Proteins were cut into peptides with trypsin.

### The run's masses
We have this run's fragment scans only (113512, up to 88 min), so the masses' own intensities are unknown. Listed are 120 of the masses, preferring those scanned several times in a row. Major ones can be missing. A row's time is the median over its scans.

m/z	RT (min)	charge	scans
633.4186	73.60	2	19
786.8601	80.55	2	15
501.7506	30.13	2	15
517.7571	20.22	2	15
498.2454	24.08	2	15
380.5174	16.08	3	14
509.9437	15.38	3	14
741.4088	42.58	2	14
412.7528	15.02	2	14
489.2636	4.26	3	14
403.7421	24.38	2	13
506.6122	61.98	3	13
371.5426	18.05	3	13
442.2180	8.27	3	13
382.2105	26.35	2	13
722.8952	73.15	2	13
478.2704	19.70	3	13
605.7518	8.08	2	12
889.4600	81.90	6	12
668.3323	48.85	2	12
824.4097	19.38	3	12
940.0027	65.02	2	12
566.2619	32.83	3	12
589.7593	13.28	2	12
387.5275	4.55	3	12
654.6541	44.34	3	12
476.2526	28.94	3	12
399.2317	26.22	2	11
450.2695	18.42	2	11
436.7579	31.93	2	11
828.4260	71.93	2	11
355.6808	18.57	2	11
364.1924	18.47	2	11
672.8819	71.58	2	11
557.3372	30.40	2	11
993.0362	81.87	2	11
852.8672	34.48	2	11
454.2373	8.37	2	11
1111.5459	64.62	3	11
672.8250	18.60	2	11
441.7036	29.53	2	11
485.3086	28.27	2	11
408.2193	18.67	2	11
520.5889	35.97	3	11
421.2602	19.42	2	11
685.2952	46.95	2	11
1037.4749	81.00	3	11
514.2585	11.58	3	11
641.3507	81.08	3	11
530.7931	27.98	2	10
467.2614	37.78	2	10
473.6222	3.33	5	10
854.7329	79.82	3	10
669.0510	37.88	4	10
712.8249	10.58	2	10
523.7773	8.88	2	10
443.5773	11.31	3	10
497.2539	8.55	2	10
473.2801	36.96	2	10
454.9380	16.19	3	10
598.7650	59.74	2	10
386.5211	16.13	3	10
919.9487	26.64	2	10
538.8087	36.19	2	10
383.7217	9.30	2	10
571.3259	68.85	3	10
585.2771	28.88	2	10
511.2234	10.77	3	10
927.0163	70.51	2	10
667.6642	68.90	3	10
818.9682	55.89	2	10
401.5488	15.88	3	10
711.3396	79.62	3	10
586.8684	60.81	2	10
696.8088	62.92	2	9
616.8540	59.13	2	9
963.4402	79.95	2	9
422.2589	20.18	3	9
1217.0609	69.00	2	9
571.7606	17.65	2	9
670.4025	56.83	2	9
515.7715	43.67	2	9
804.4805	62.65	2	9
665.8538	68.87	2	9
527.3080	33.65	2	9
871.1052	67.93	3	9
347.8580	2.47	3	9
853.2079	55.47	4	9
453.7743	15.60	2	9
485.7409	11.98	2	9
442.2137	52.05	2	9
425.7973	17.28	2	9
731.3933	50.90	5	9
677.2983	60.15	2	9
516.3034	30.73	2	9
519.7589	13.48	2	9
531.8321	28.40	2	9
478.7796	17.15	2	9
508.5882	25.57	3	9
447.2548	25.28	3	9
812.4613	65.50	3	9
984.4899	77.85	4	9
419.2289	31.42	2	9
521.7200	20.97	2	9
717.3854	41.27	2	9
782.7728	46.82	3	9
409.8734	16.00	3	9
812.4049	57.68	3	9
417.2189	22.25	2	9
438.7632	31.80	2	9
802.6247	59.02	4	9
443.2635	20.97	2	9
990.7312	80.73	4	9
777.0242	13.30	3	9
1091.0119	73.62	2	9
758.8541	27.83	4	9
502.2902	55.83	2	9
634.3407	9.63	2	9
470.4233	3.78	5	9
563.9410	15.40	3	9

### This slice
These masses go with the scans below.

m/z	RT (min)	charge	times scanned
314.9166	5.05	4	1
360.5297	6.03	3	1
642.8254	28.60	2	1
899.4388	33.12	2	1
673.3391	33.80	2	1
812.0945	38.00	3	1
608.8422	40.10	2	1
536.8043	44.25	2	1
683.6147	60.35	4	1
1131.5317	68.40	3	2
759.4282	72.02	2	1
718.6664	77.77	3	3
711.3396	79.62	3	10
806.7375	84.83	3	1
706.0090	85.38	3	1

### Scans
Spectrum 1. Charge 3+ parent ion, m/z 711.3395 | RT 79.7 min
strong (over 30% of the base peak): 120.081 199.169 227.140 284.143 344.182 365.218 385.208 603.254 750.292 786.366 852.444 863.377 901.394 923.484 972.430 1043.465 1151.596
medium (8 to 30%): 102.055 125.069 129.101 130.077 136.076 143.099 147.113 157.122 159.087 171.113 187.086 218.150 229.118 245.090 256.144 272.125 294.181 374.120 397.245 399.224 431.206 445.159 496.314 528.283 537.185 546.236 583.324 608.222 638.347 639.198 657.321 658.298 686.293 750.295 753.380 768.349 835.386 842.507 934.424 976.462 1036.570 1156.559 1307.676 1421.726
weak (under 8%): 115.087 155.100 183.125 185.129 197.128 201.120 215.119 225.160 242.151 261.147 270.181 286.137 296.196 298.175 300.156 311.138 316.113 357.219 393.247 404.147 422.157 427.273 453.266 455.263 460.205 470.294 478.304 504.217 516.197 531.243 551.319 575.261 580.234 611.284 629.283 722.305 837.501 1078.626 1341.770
Fragment ions: 147.113 -> y1 +K, 218.150 -> y2 +A, 365.218 -> y3 +F, 528.283 -> y4 +Y, 657.321 -> y5 +E, 786.366 -> y6 +E, 901.394 -> y7 +D, 972.430 -> y8 +A, 1043.465 -> y9 +A, 1156.559 -> y10 +L, 976.462 -> b8, 129.101 -> y1-H2O, 768.349 -> y6-H2O, 316.113 -> int. ADE, 374.120 -> int. DEE, 404.147 -> int. EEY-H2O, 422.157 -> int. EEY, 431.206 -> int. PWF, 445.159 -> int. ADEE, 537.185 -> int. DEEY, 546.236 -> int. PWFD, 603.254 -> int. PWFDG, 750.292 -> int. PWFDGM[Oxidation], 102.055 -> imm. E, 120.081 -> imm. F, 136.076 -> imm. Y
Suggested sequence: LLPWFDGM[Oxidation]LAADEEYFAK
Certainty: near certain, 99%
Likely also present: LGVDIAVDSTGVFK (2+, m/z 710.89): 171.113 -> b2, 270.181 -> b3, 294.181 -> y2, 385.208 -> b4, 393.247 -> y3, 551.319 -> y5, 638.347 -> y6, 753.380 -> y7, 852.444 -> y8, 923.484 -> y9, 1036.570 -> y10, 1151.596 -> y11, 1307.676 -> y13

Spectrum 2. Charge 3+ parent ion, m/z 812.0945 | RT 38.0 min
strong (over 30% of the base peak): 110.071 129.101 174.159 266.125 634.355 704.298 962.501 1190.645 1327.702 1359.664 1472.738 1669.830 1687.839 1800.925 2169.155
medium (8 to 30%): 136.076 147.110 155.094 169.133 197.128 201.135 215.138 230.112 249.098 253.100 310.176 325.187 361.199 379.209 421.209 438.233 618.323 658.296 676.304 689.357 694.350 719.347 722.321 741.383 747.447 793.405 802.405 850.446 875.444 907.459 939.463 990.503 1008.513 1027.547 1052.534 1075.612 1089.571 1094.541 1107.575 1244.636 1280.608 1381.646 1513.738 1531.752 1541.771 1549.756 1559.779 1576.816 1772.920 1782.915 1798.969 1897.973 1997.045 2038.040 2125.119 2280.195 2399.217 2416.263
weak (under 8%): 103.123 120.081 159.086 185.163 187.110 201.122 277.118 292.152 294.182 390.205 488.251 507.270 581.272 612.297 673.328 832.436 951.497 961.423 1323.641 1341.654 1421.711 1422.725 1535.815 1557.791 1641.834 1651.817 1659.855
Fragment ions: 310.176 -> y2 +YK, 438.233 -> y3 +Q, 634.355 -> y5 +PV, 747.447 -> y6 +L, 1075.612 -> y9 +ISQ, 1190.645 -> y10 +D, 1327.702 -> y11 +H, 1798.969 -> y16, 2169.155 -> y19 +LQE, 266.125 -> b2 +HQ, 379.209 -> b3 +L, 507.270 -> b4 +Q, 850.446 -> b7 +ETL, 907.459 -> b8 +G, 1008.513 -> b9 +T, 1107.575 -> b10 +V, 1244.636 -> b11 +H, 1359.664 -> b12 +D, 1472.738 -> b13 +I, 1559.779 -> b14 +S, 1687.839 -> b15 +Q, 1800.925 -> b16 +L, 1897.973 -> b17 +P, 1997.045 -> b18 +V, 2125.119 -> b19 +Q, 129.101 -> y1-H2O, 421.209 -> y3-NH3, 2280.195 -> y20-NH3, 249.098 -> b2-NH3, 361.199 -> b3-H2O, 719.347 -> b6-H2O, 832.436 -> b7-H2O, 990.503 -> b9-H2O, 1089.571 -> b10-H2O, 1341.654 -> b12-H2O, 1541.771 -> b14-H2O, 1669.830 -> b15-H2O, 1782.915 -> b16-H2O, 1659.855 -> a15, 1772.920 -> a16, 169.133 -> int. PV-CO, 197.128 -> int. PV, 201.122 -> int. TV, 215.138 -> int. TL, 325.187 -> int. PVQ, 488.251 -> int. PVQY, 110.071 -> imm. H, 136.076 -> imm. Y
Suggested sequence: HQLQETLGTVHDISQLPVQYK
Certainty: near certain, 99%
Likely also present: IETGNFSWASEGVAR (2+, m/z 812.39): 618.323 -> y6, 689.357 -> y7, 1280.608 -> y12, 1381.646 -> y13

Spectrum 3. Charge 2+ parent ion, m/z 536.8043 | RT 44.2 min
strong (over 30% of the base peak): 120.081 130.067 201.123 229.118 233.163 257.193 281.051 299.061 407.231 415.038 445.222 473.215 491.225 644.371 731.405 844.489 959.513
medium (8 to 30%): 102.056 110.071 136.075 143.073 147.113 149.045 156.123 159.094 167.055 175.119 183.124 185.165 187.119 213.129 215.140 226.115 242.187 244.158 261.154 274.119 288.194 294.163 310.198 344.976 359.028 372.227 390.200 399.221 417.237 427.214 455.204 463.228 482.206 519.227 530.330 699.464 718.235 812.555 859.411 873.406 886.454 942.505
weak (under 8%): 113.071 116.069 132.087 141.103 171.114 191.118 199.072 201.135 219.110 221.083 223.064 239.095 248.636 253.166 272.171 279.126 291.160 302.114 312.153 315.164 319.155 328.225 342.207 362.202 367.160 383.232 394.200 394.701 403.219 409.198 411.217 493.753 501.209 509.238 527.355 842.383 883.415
Fragment ions: 175.119 -> y1 +R, 530.330 -> y4 +IEL, 644.371 -> y5 +N, 731.405 -> y6 +S, 844.489 -> y7 +L, 959.513 -> y8 +D, 229.118 -> b2 +LD, 201.123 -> a2, 315.164 -> int. LSN, 102.056 -> imm. E
Suggested sequence: LDLSNIELR
Certainty: near certain, 99%

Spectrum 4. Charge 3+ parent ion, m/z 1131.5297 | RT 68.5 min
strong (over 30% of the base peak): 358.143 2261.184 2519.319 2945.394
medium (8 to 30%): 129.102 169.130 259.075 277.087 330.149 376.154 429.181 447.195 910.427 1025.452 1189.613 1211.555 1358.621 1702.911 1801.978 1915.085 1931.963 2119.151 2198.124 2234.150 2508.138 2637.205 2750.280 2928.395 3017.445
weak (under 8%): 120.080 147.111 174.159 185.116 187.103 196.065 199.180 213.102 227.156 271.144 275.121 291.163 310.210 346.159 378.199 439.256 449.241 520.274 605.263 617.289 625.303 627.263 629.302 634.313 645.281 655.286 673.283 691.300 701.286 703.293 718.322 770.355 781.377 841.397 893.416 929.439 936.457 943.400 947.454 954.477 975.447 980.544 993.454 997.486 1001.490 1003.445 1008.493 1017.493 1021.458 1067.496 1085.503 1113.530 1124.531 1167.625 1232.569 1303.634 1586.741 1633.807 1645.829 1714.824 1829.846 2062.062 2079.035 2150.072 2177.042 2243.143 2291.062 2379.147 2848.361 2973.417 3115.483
Fragment ions: 147.111 -> y1 +K, 291.163 -> y3 +GS, 378.199 -> y4 +S, 449.241 -> y5 +A, 520.274 -> y6 +A, 634.313 -> y7 +N, 781.377 -> y8 +F, 910.427 -> y9 +E, 1025.452 -> y10 +D, 1124.531 -> y11 +V, 1211.555 -> y12 +S, 1358.621 -> y13 +F, 1586.741 -> y15 +ID, 1714.824 -> y16 +K, 1829.846 -> y17 +D, 2177.042 -> y20 +ALY, 2508.138 -> y23 +SED, 2637.205 -> y24 +E, 2750.280 -> y25 +L, 3017.445 -> y28 +APV, 277.087 -> b2 +EM[Oxidation], 376.154 -> b3 +V, 447.195 -> b4 +A, 129.102 -> y1-H2O, 617.289 -> y7-NH3, 893.416 -> y9-NH3, 2928.395 -> y27-H2O, 259.075 -> b2-H2O, 358.143 -> b3-H2O, 429.181 -> b4-H2O, 625.303 -> b6-H2O, 954.477 -> b9-H2O, 310.210 -> int. PVL, 439.256 -> int. PVLE, 120.080 -> imm. F
Suggested sequence: EM[Oxidation]VAPVLESEDALYDKIDFSVDEFNAASGSK
Certainty: near certain, 99%

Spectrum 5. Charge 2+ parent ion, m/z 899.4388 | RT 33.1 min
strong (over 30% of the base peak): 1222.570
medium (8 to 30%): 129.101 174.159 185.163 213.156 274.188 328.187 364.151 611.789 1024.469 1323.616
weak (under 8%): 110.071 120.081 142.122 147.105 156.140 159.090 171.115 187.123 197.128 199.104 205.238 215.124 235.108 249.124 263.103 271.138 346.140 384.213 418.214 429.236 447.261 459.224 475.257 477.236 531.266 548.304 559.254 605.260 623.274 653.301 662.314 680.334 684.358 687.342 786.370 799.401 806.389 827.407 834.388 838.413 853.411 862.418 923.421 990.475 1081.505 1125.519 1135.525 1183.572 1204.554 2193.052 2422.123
Fragment ions: 274.188 -> y2 +VR, 680.334 -> y5 +QYD, 923.421 -> y7 +NE, 1024.469 -> y8 +T, 1125.519 -> y9 +T, 1222.570 -> y10 +P, 611.789 -> y10++, 1323.616 -> y11 +T, 662.314 -> y11++, 328.187 -> b3 +LVD, 475.257 -> b4 +F, 1204.554 -> y10-H2O, 653.301 -> y11-H2O++, 834.388 -> y14-NH3++, 185.163 -> a2, 447.261 -> a4, 235.108 -> int. DF-CO, 249.124 -> int. FT, 263.103 -> int. DF, 346.140 -> int. DFT-H2O, 364.151 -> int. DFT, 120.081 -> imm. F
Suggested sequence: LVDFTPTTNEQYDVR
Certainty: near certain, 99%

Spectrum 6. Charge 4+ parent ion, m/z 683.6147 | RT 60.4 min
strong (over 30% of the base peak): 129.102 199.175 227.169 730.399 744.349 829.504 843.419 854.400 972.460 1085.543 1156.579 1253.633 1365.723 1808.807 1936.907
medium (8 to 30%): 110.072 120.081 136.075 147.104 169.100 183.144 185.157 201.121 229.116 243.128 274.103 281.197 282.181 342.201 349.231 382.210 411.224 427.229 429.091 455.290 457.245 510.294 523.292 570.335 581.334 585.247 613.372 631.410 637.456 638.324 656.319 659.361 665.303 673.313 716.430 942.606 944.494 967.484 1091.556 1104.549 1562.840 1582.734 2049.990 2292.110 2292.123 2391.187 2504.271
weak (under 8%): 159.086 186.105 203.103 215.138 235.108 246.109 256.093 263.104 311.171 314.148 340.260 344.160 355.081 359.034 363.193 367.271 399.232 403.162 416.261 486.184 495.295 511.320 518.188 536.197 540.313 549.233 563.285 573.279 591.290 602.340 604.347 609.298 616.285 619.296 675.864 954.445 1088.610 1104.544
Fragment ions: 638.324 -> y5, 854.400 -> y7 +SE, 967.484 -> y8 +L, 1104.544 -> y9 +H, 1808.807 -> y15, 1936.907 -> y16 +K, 2049.990 -> y17 +I, 2292.110 -> y19 +EI, 2391.187 -> y20 +V, 2504.271 -> y21 +I, 340.260 -> b3 +LLI, 1365.723 -> p++, 342.201 -> int. IVE, 455.290 -> int. LIVE, 110.072 -> imm. H, 120.081 -> imm. F
Suggested sequence: LLIVEIIKPEFDSEHLSEFQTSR with an M+1 precursor
Certainty: near certain, 99%

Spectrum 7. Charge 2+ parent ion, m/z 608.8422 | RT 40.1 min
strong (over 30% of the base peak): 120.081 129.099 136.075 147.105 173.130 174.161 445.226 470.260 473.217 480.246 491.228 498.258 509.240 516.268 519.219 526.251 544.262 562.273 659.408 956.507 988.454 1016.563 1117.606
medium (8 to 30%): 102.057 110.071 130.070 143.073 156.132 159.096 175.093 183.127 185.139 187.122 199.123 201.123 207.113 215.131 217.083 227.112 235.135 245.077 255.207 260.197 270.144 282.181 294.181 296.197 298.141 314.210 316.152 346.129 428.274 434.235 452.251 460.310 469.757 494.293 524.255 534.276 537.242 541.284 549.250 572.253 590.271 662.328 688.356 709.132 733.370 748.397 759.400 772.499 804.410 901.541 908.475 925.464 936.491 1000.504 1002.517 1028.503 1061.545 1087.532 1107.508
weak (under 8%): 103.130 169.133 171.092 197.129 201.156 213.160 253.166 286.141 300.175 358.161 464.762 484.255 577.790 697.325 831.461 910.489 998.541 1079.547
Fragment ions: 260.197 -> y2 +LK, 460.310 -> y4 +SL, 659.408 -> y6 +AQ, 772.499 -> y7 +L, 901.541 -> y8 +E, 1016.563 -> y9 +D, 1117.606 -> y10 +T, 201.123 -> b2 +VT, 316.152 -> b3 +D, 998.541 -> y9-H2O, 298.141 -> b3-H2O, 173.130 -> a2
Suggested sequence: VTDELAQSLLK
Certainty: near certain, 99%

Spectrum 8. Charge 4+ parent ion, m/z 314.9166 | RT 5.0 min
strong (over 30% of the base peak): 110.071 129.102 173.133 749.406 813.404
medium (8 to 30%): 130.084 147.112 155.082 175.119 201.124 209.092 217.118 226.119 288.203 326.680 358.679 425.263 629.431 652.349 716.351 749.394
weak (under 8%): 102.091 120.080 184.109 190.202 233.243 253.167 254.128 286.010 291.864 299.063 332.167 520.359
Fragment ions: 175.119 -> y1 +R, 288.203 -> y2 +L, 425.263 -> y3 +H, 716.351 -> y6 +GSM[Oxidation], 358.679 -> y6++, 813.404 -> y7 +P, 201.124 -> b2 +SL, 652.349 -> y6-CH4SO, 326.680 -> y6-CH4SO++, 749.406 -> y7-CH4SO, 110.071 -> imm. H
Suggested sequence: SLDKPGSM[Oxidation]HLR
Certainty: near certain, 98%

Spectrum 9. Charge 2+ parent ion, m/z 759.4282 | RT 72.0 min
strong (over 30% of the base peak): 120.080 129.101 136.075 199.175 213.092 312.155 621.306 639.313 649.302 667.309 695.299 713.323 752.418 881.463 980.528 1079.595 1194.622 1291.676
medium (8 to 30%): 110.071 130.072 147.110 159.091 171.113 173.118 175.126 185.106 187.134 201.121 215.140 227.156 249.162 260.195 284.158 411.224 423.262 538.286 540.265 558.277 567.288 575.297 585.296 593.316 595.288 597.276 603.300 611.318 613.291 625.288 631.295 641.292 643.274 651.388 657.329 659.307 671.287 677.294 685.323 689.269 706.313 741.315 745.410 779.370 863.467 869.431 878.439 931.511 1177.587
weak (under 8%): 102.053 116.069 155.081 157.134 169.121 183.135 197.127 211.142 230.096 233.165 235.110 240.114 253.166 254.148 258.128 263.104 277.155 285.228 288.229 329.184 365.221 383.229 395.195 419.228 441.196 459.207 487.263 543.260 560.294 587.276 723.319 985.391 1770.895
Fragment ions: 260.195 -> y2 +LK, 423.262 -> y3 +Y, 538.286 -> y4 +D, 752.418 -> y6 +TL, 881.463 -> y7 +E, 980.528 -> y8 +V, 1079.595 -> y9 +V, 1194.622 -> y10 +D, 1291.676 -> y11 +P, 129.101 -> y1-H2O, 1177.587 -> y10-NH3, 312.155 -> int. PDV, 411.224 -> int. PDVV, 459.207 -> int. ETLD, 540.265 -> int. PDVVE, 136.075 -> imm. Y
Suggested sequence: LLPDVVETLDYLK
Certainty: near certain, 99%

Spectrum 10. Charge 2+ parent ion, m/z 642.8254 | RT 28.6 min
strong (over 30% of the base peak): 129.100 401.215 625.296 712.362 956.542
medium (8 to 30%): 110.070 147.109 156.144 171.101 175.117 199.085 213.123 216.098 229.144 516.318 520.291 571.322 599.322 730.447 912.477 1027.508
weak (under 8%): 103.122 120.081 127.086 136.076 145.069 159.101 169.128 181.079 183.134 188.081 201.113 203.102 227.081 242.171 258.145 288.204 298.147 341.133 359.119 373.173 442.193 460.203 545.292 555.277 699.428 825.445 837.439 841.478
Fragment ions: 175.117 -> y1 +R, 401.215 -> y3 +PE, 712.362 -> y6 +PVD, 825.445 -> y7 +I, 912.477 -> y8 +S, 1027.508 -> y9 +D, 258.145 -> b3 +SGL, 373.173 -> b4 +D, 460.203 -> b5 +S, 442.193 -> b5-H2O, 555.277 -> b6-H2O
Suggested sequence: SGLDSIPVDPER
Certainty: near certain, 99%

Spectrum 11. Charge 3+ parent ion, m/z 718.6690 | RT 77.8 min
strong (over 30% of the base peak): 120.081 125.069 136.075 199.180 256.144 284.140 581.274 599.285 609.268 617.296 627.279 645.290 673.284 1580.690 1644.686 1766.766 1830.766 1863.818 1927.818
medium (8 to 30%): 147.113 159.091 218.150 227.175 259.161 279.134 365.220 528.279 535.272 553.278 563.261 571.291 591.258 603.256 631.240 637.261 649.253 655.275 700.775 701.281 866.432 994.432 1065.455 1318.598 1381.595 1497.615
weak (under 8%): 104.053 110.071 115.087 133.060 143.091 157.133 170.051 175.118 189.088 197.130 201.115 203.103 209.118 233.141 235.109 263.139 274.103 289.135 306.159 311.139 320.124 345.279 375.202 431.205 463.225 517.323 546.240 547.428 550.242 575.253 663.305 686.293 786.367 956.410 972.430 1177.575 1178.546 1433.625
Against scan 1, the neutral mass is about 21.99 Da heavier. Recurring here: that scan's y1, y2, y3, y4 and y6. Shifted by that mass: that scan's y9 to 1065.455, y10 to 1178.546.
Fragment ions: 147.113 -> y1 +K, 218.150 -> y2 +A, 365.220 -> y3 +F, 528.279 -> y4 +Y, 786.367 -> y6 +EE, 1065.455 -> y9 +AAD[Cation:Na], 1178.546 -> y10 +L, 1497.615 -> y13 +DGM[Oxidation], 1644.686 -> y14 +F, 1830.766 -> y15 +W, 1927.818 -> y16 +P, 227.175 -> b2 +LL, 1318.598 -> y12-CH4SO, 1433.625 -> y13-CH4SO, 1580.690 -> y14-CH4SO, 1766.766 -> y15-CH4SO, 1863.818 -> y16-CH4SO, 199.180 -> a2, 320.124 -> int. FDG, 431.205 -> int. PWF, 603.256 -> int. PWFDG, 104.053 -> imm. M, 120.081 -> imm. F, 136.075 -> imm. Y, 159.091 -> imm. W
Suggested sequence: LLPWFDGM[Oxidation]LAADEEYFAK plus a sodium ion in place of a proton (+21.982 Da), site not determined
Certainty: very likely, 90%

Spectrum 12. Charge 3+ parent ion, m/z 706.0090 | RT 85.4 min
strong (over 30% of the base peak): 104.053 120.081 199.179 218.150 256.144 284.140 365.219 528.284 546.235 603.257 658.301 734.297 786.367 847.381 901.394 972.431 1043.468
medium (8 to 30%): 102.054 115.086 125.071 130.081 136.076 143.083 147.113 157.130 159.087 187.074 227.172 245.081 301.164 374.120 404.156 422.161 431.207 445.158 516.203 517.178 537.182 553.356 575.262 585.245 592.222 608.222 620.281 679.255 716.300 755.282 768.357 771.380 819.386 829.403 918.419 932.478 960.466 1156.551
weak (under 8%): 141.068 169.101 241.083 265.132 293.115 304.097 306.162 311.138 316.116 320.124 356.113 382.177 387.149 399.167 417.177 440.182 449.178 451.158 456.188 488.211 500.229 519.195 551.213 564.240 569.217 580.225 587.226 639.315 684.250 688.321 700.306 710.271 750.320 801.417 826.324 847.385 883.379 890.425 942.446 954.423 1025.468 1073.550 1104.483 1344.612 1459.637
Against scan 1, this peptide measures about 15.99 Da lighter. Shared peaks include scan 1's y2, y3, y4, y6, y7, y8, y9 and y10. Moved by the same mass: that scan's b8 to 960.466.
Fragment ions: 147.113 -> y1 +K, 218.150 -> y2 +A, 365.219 -> y3 +F, 528.284 -> y4 +Y, 786.367 -> y6 +EE, 901.394 -> y7 +D, 972.431 -> y8 +A, 1043.468 -> y9 +A, 1156.551 -> y10 +L, 1344.612 -> y12 +GM, 1459.637 -> y13 +D, 227.172 -> b2 +LL, 960.466 -> b8, 1073.550 -> b9 +L, 639.315 -> y5-H2O, 768.357 -> y6-H2O, 883.379 -> y7-H2O, 954.423 -> y8-H2O, 942.446 -> b8-H2O, 199.179 -> a2, 115.086 -> int. AA-CO, 143.083 -> int. AA, 256.144 -> int. PW-CO, 284.140 -> int. PW, 293.115 -> int. EY, 304.097 -> int. DGM, 311.138 -> int. YF, 316.116 -> int. ADE, 320.124 -> int. FDG, 374.120 -> int. DEE, 382.177 -> int. YFA, 387.149 -> int. AADE, 431.207 -> int. PWF, 440.182 -> int. EYF, 445.158 -> int. ADEE, 537.182 -> int. DEEY, 546.235 -> int. PWFD, 603.257 -> int. PWFDG, 734.297 -> int. PWFDGM, 102.054 -> imm. E, 104.053 -> imm. M, 120.081 -> imm. F, 136.076 -> imm. Y
Suggested sequence: LLPWFDGMLAADEEYFAK
Certainty: near certain, 99%

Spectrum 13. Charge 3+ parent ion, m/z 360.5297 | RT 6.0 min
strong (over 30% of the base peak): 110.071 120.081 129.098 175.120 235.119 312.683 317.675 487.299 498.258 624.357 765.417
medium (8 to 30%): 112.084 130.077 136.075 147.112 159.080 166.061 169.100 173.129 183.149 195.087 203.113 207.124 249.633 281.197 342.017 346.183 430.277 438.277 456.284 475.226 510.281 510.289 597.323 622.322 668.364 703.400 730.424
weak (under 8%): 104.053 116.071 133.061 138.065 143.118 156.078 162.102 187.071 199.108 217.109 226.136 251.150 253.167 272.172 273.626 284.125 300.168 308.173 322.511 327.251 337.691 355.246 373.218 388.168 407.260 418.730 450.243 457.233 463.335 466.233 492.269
Fragment ions: 175.120 -> y1 +R, 498.258 -> y3 +HW, 249.633 -> y3++, 597.323 -> y4 +V, 668.364 -> y5 +A, 765.417 -> y6 +P, 418.730 -> y7++ +A, 466.233 -> b5-NH3, 284.125 -> int. DAP, 308.173 -> int. AVH, 110.071 -> imm. H
Suggested sequence: KDAPAVHWR
Certainty: near certain, 99%

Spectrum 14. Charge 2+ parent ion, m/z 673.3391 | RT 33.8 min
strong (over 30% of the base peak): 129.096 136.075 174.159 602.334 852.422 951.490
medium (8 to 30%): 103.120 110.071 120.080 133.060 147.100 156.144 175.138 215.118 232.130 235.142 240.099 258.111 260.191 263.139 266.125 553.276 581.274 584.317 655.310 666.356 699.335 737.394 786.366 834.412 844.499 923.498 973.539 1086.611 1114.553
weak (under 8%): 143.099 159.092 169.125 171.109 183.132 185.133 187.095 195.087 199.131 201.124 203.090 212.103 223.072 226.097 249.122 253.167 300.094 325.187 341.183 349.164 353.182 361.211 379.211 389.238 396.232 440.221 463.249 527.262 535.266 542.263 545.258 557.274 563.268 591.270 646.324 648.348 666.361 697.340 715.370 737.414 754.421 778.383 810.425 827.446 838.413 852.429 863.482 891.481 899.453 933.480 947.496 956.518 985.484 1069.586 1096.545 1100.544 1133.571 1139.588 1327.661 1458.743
Fragment ions: 133.060 -> y1 +N, 232.130 -> y2 +V, 266.125 -> b2 +HQ, 379.211 -> b3 +L, 553.276 -> b5 +SS, 666.356 -> b6 +L, 737.394 -> b7 +A, 852.422 -> b8 +D, 951.490 -> b9 +V, 1114.553 -> b10 +Y, 535.266 -> b5-H2O, 648.348 -> b6-H2O, 834.412 -> b8-H2O, 933.480 -> b9-H2O, 1096.545 -> b10-H2O, 923.498 -> a9, 110.071 -> imm. H, 136.075 -> imm. Y
Suggested sequence: HQLSSLADVYVN
Certainty: near certain, 99%

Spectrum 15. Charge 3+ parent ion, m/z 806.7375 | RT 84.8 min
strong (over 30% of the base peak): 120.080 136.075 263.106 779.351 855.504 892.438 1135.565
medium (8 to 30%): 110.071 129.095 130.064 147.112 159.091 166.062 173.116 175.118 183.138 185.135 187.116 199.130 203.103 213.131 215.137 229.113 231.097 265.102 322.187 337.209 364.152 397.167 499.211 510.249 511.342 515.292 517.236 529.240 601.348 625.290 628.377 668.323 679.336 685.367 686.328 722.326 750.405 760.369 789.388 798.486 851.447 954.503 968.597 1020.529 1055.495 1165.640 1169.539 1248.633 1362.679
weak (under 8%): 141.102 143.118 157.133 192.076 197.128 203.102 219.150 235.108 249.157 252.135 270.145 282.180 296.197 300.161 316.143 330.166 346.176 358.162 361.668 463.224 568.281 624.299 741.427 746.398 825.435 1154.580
Fragment ions: 175.118 -> y1 +R, 510.249 -> y4 +GFM, 722.326 -> y6 +PD, 361.668 -> y6++, 779.351 -> y7 +G, 892.438 -> y8 +L, 1055.495 -> y9 +Y, 1169.539 -> y10 +N, 322.187 -> b3 +AHL, 679.336 -> b6 +IED, 1020.529 -> b9 +VIE, 1135.565 -> b10 +D, 568.281 -> b10++, 1248.633 -> b11 +L, 1362.679 -> b12 +N, 358.162 -> int. IED, 110.071 -> imm. H, 120.080 -> imm. F, 136.075 -> imm. Y
Suggested sequence: AHLIEDVIEDLNYLGPDGFMR with an M+1 precursor
Certainty: near certain, 99%

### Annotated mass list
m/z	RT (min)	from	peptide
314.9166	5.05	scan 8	SLDKPGSM[Oxidation]HLR
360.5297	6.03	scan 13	KDAPAVHWR
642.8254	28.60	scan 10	SGLDSIPVDPER
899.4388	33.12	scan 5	LVDFTPTTNEQYDVR
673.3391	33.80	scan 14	HQLSSLADVYVN
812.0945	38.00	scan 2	HQLQETLGTVHDISQLPVQYK
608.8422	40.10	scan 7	VTDELAQSLLK
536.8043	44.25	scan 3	LDLSNIELR
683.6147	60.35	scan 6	LLIVEIIKPEFDSEHLSEFQTSR with an M+1 precursor
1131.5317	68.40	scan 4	EM[Oxidation]VAPVLESEDALYDKIDFSVDEFNAASGSK
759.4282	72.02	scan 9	LLPDVVETLDYLK
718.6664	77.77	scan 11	LLPWFDGM[Oxidation]LAADEEYFAK with a sodium ion in place of a proton (+21.982 Da); the site is not settled
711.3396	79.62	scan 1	LLPWFDGM[Oxidation]LAADEEYFAK
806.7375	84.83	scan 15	AHLIEDVIEDLNYLGPDGFMR with an M+1 precursor
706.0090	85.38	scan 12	LLPWFDGMLAADEEYFAK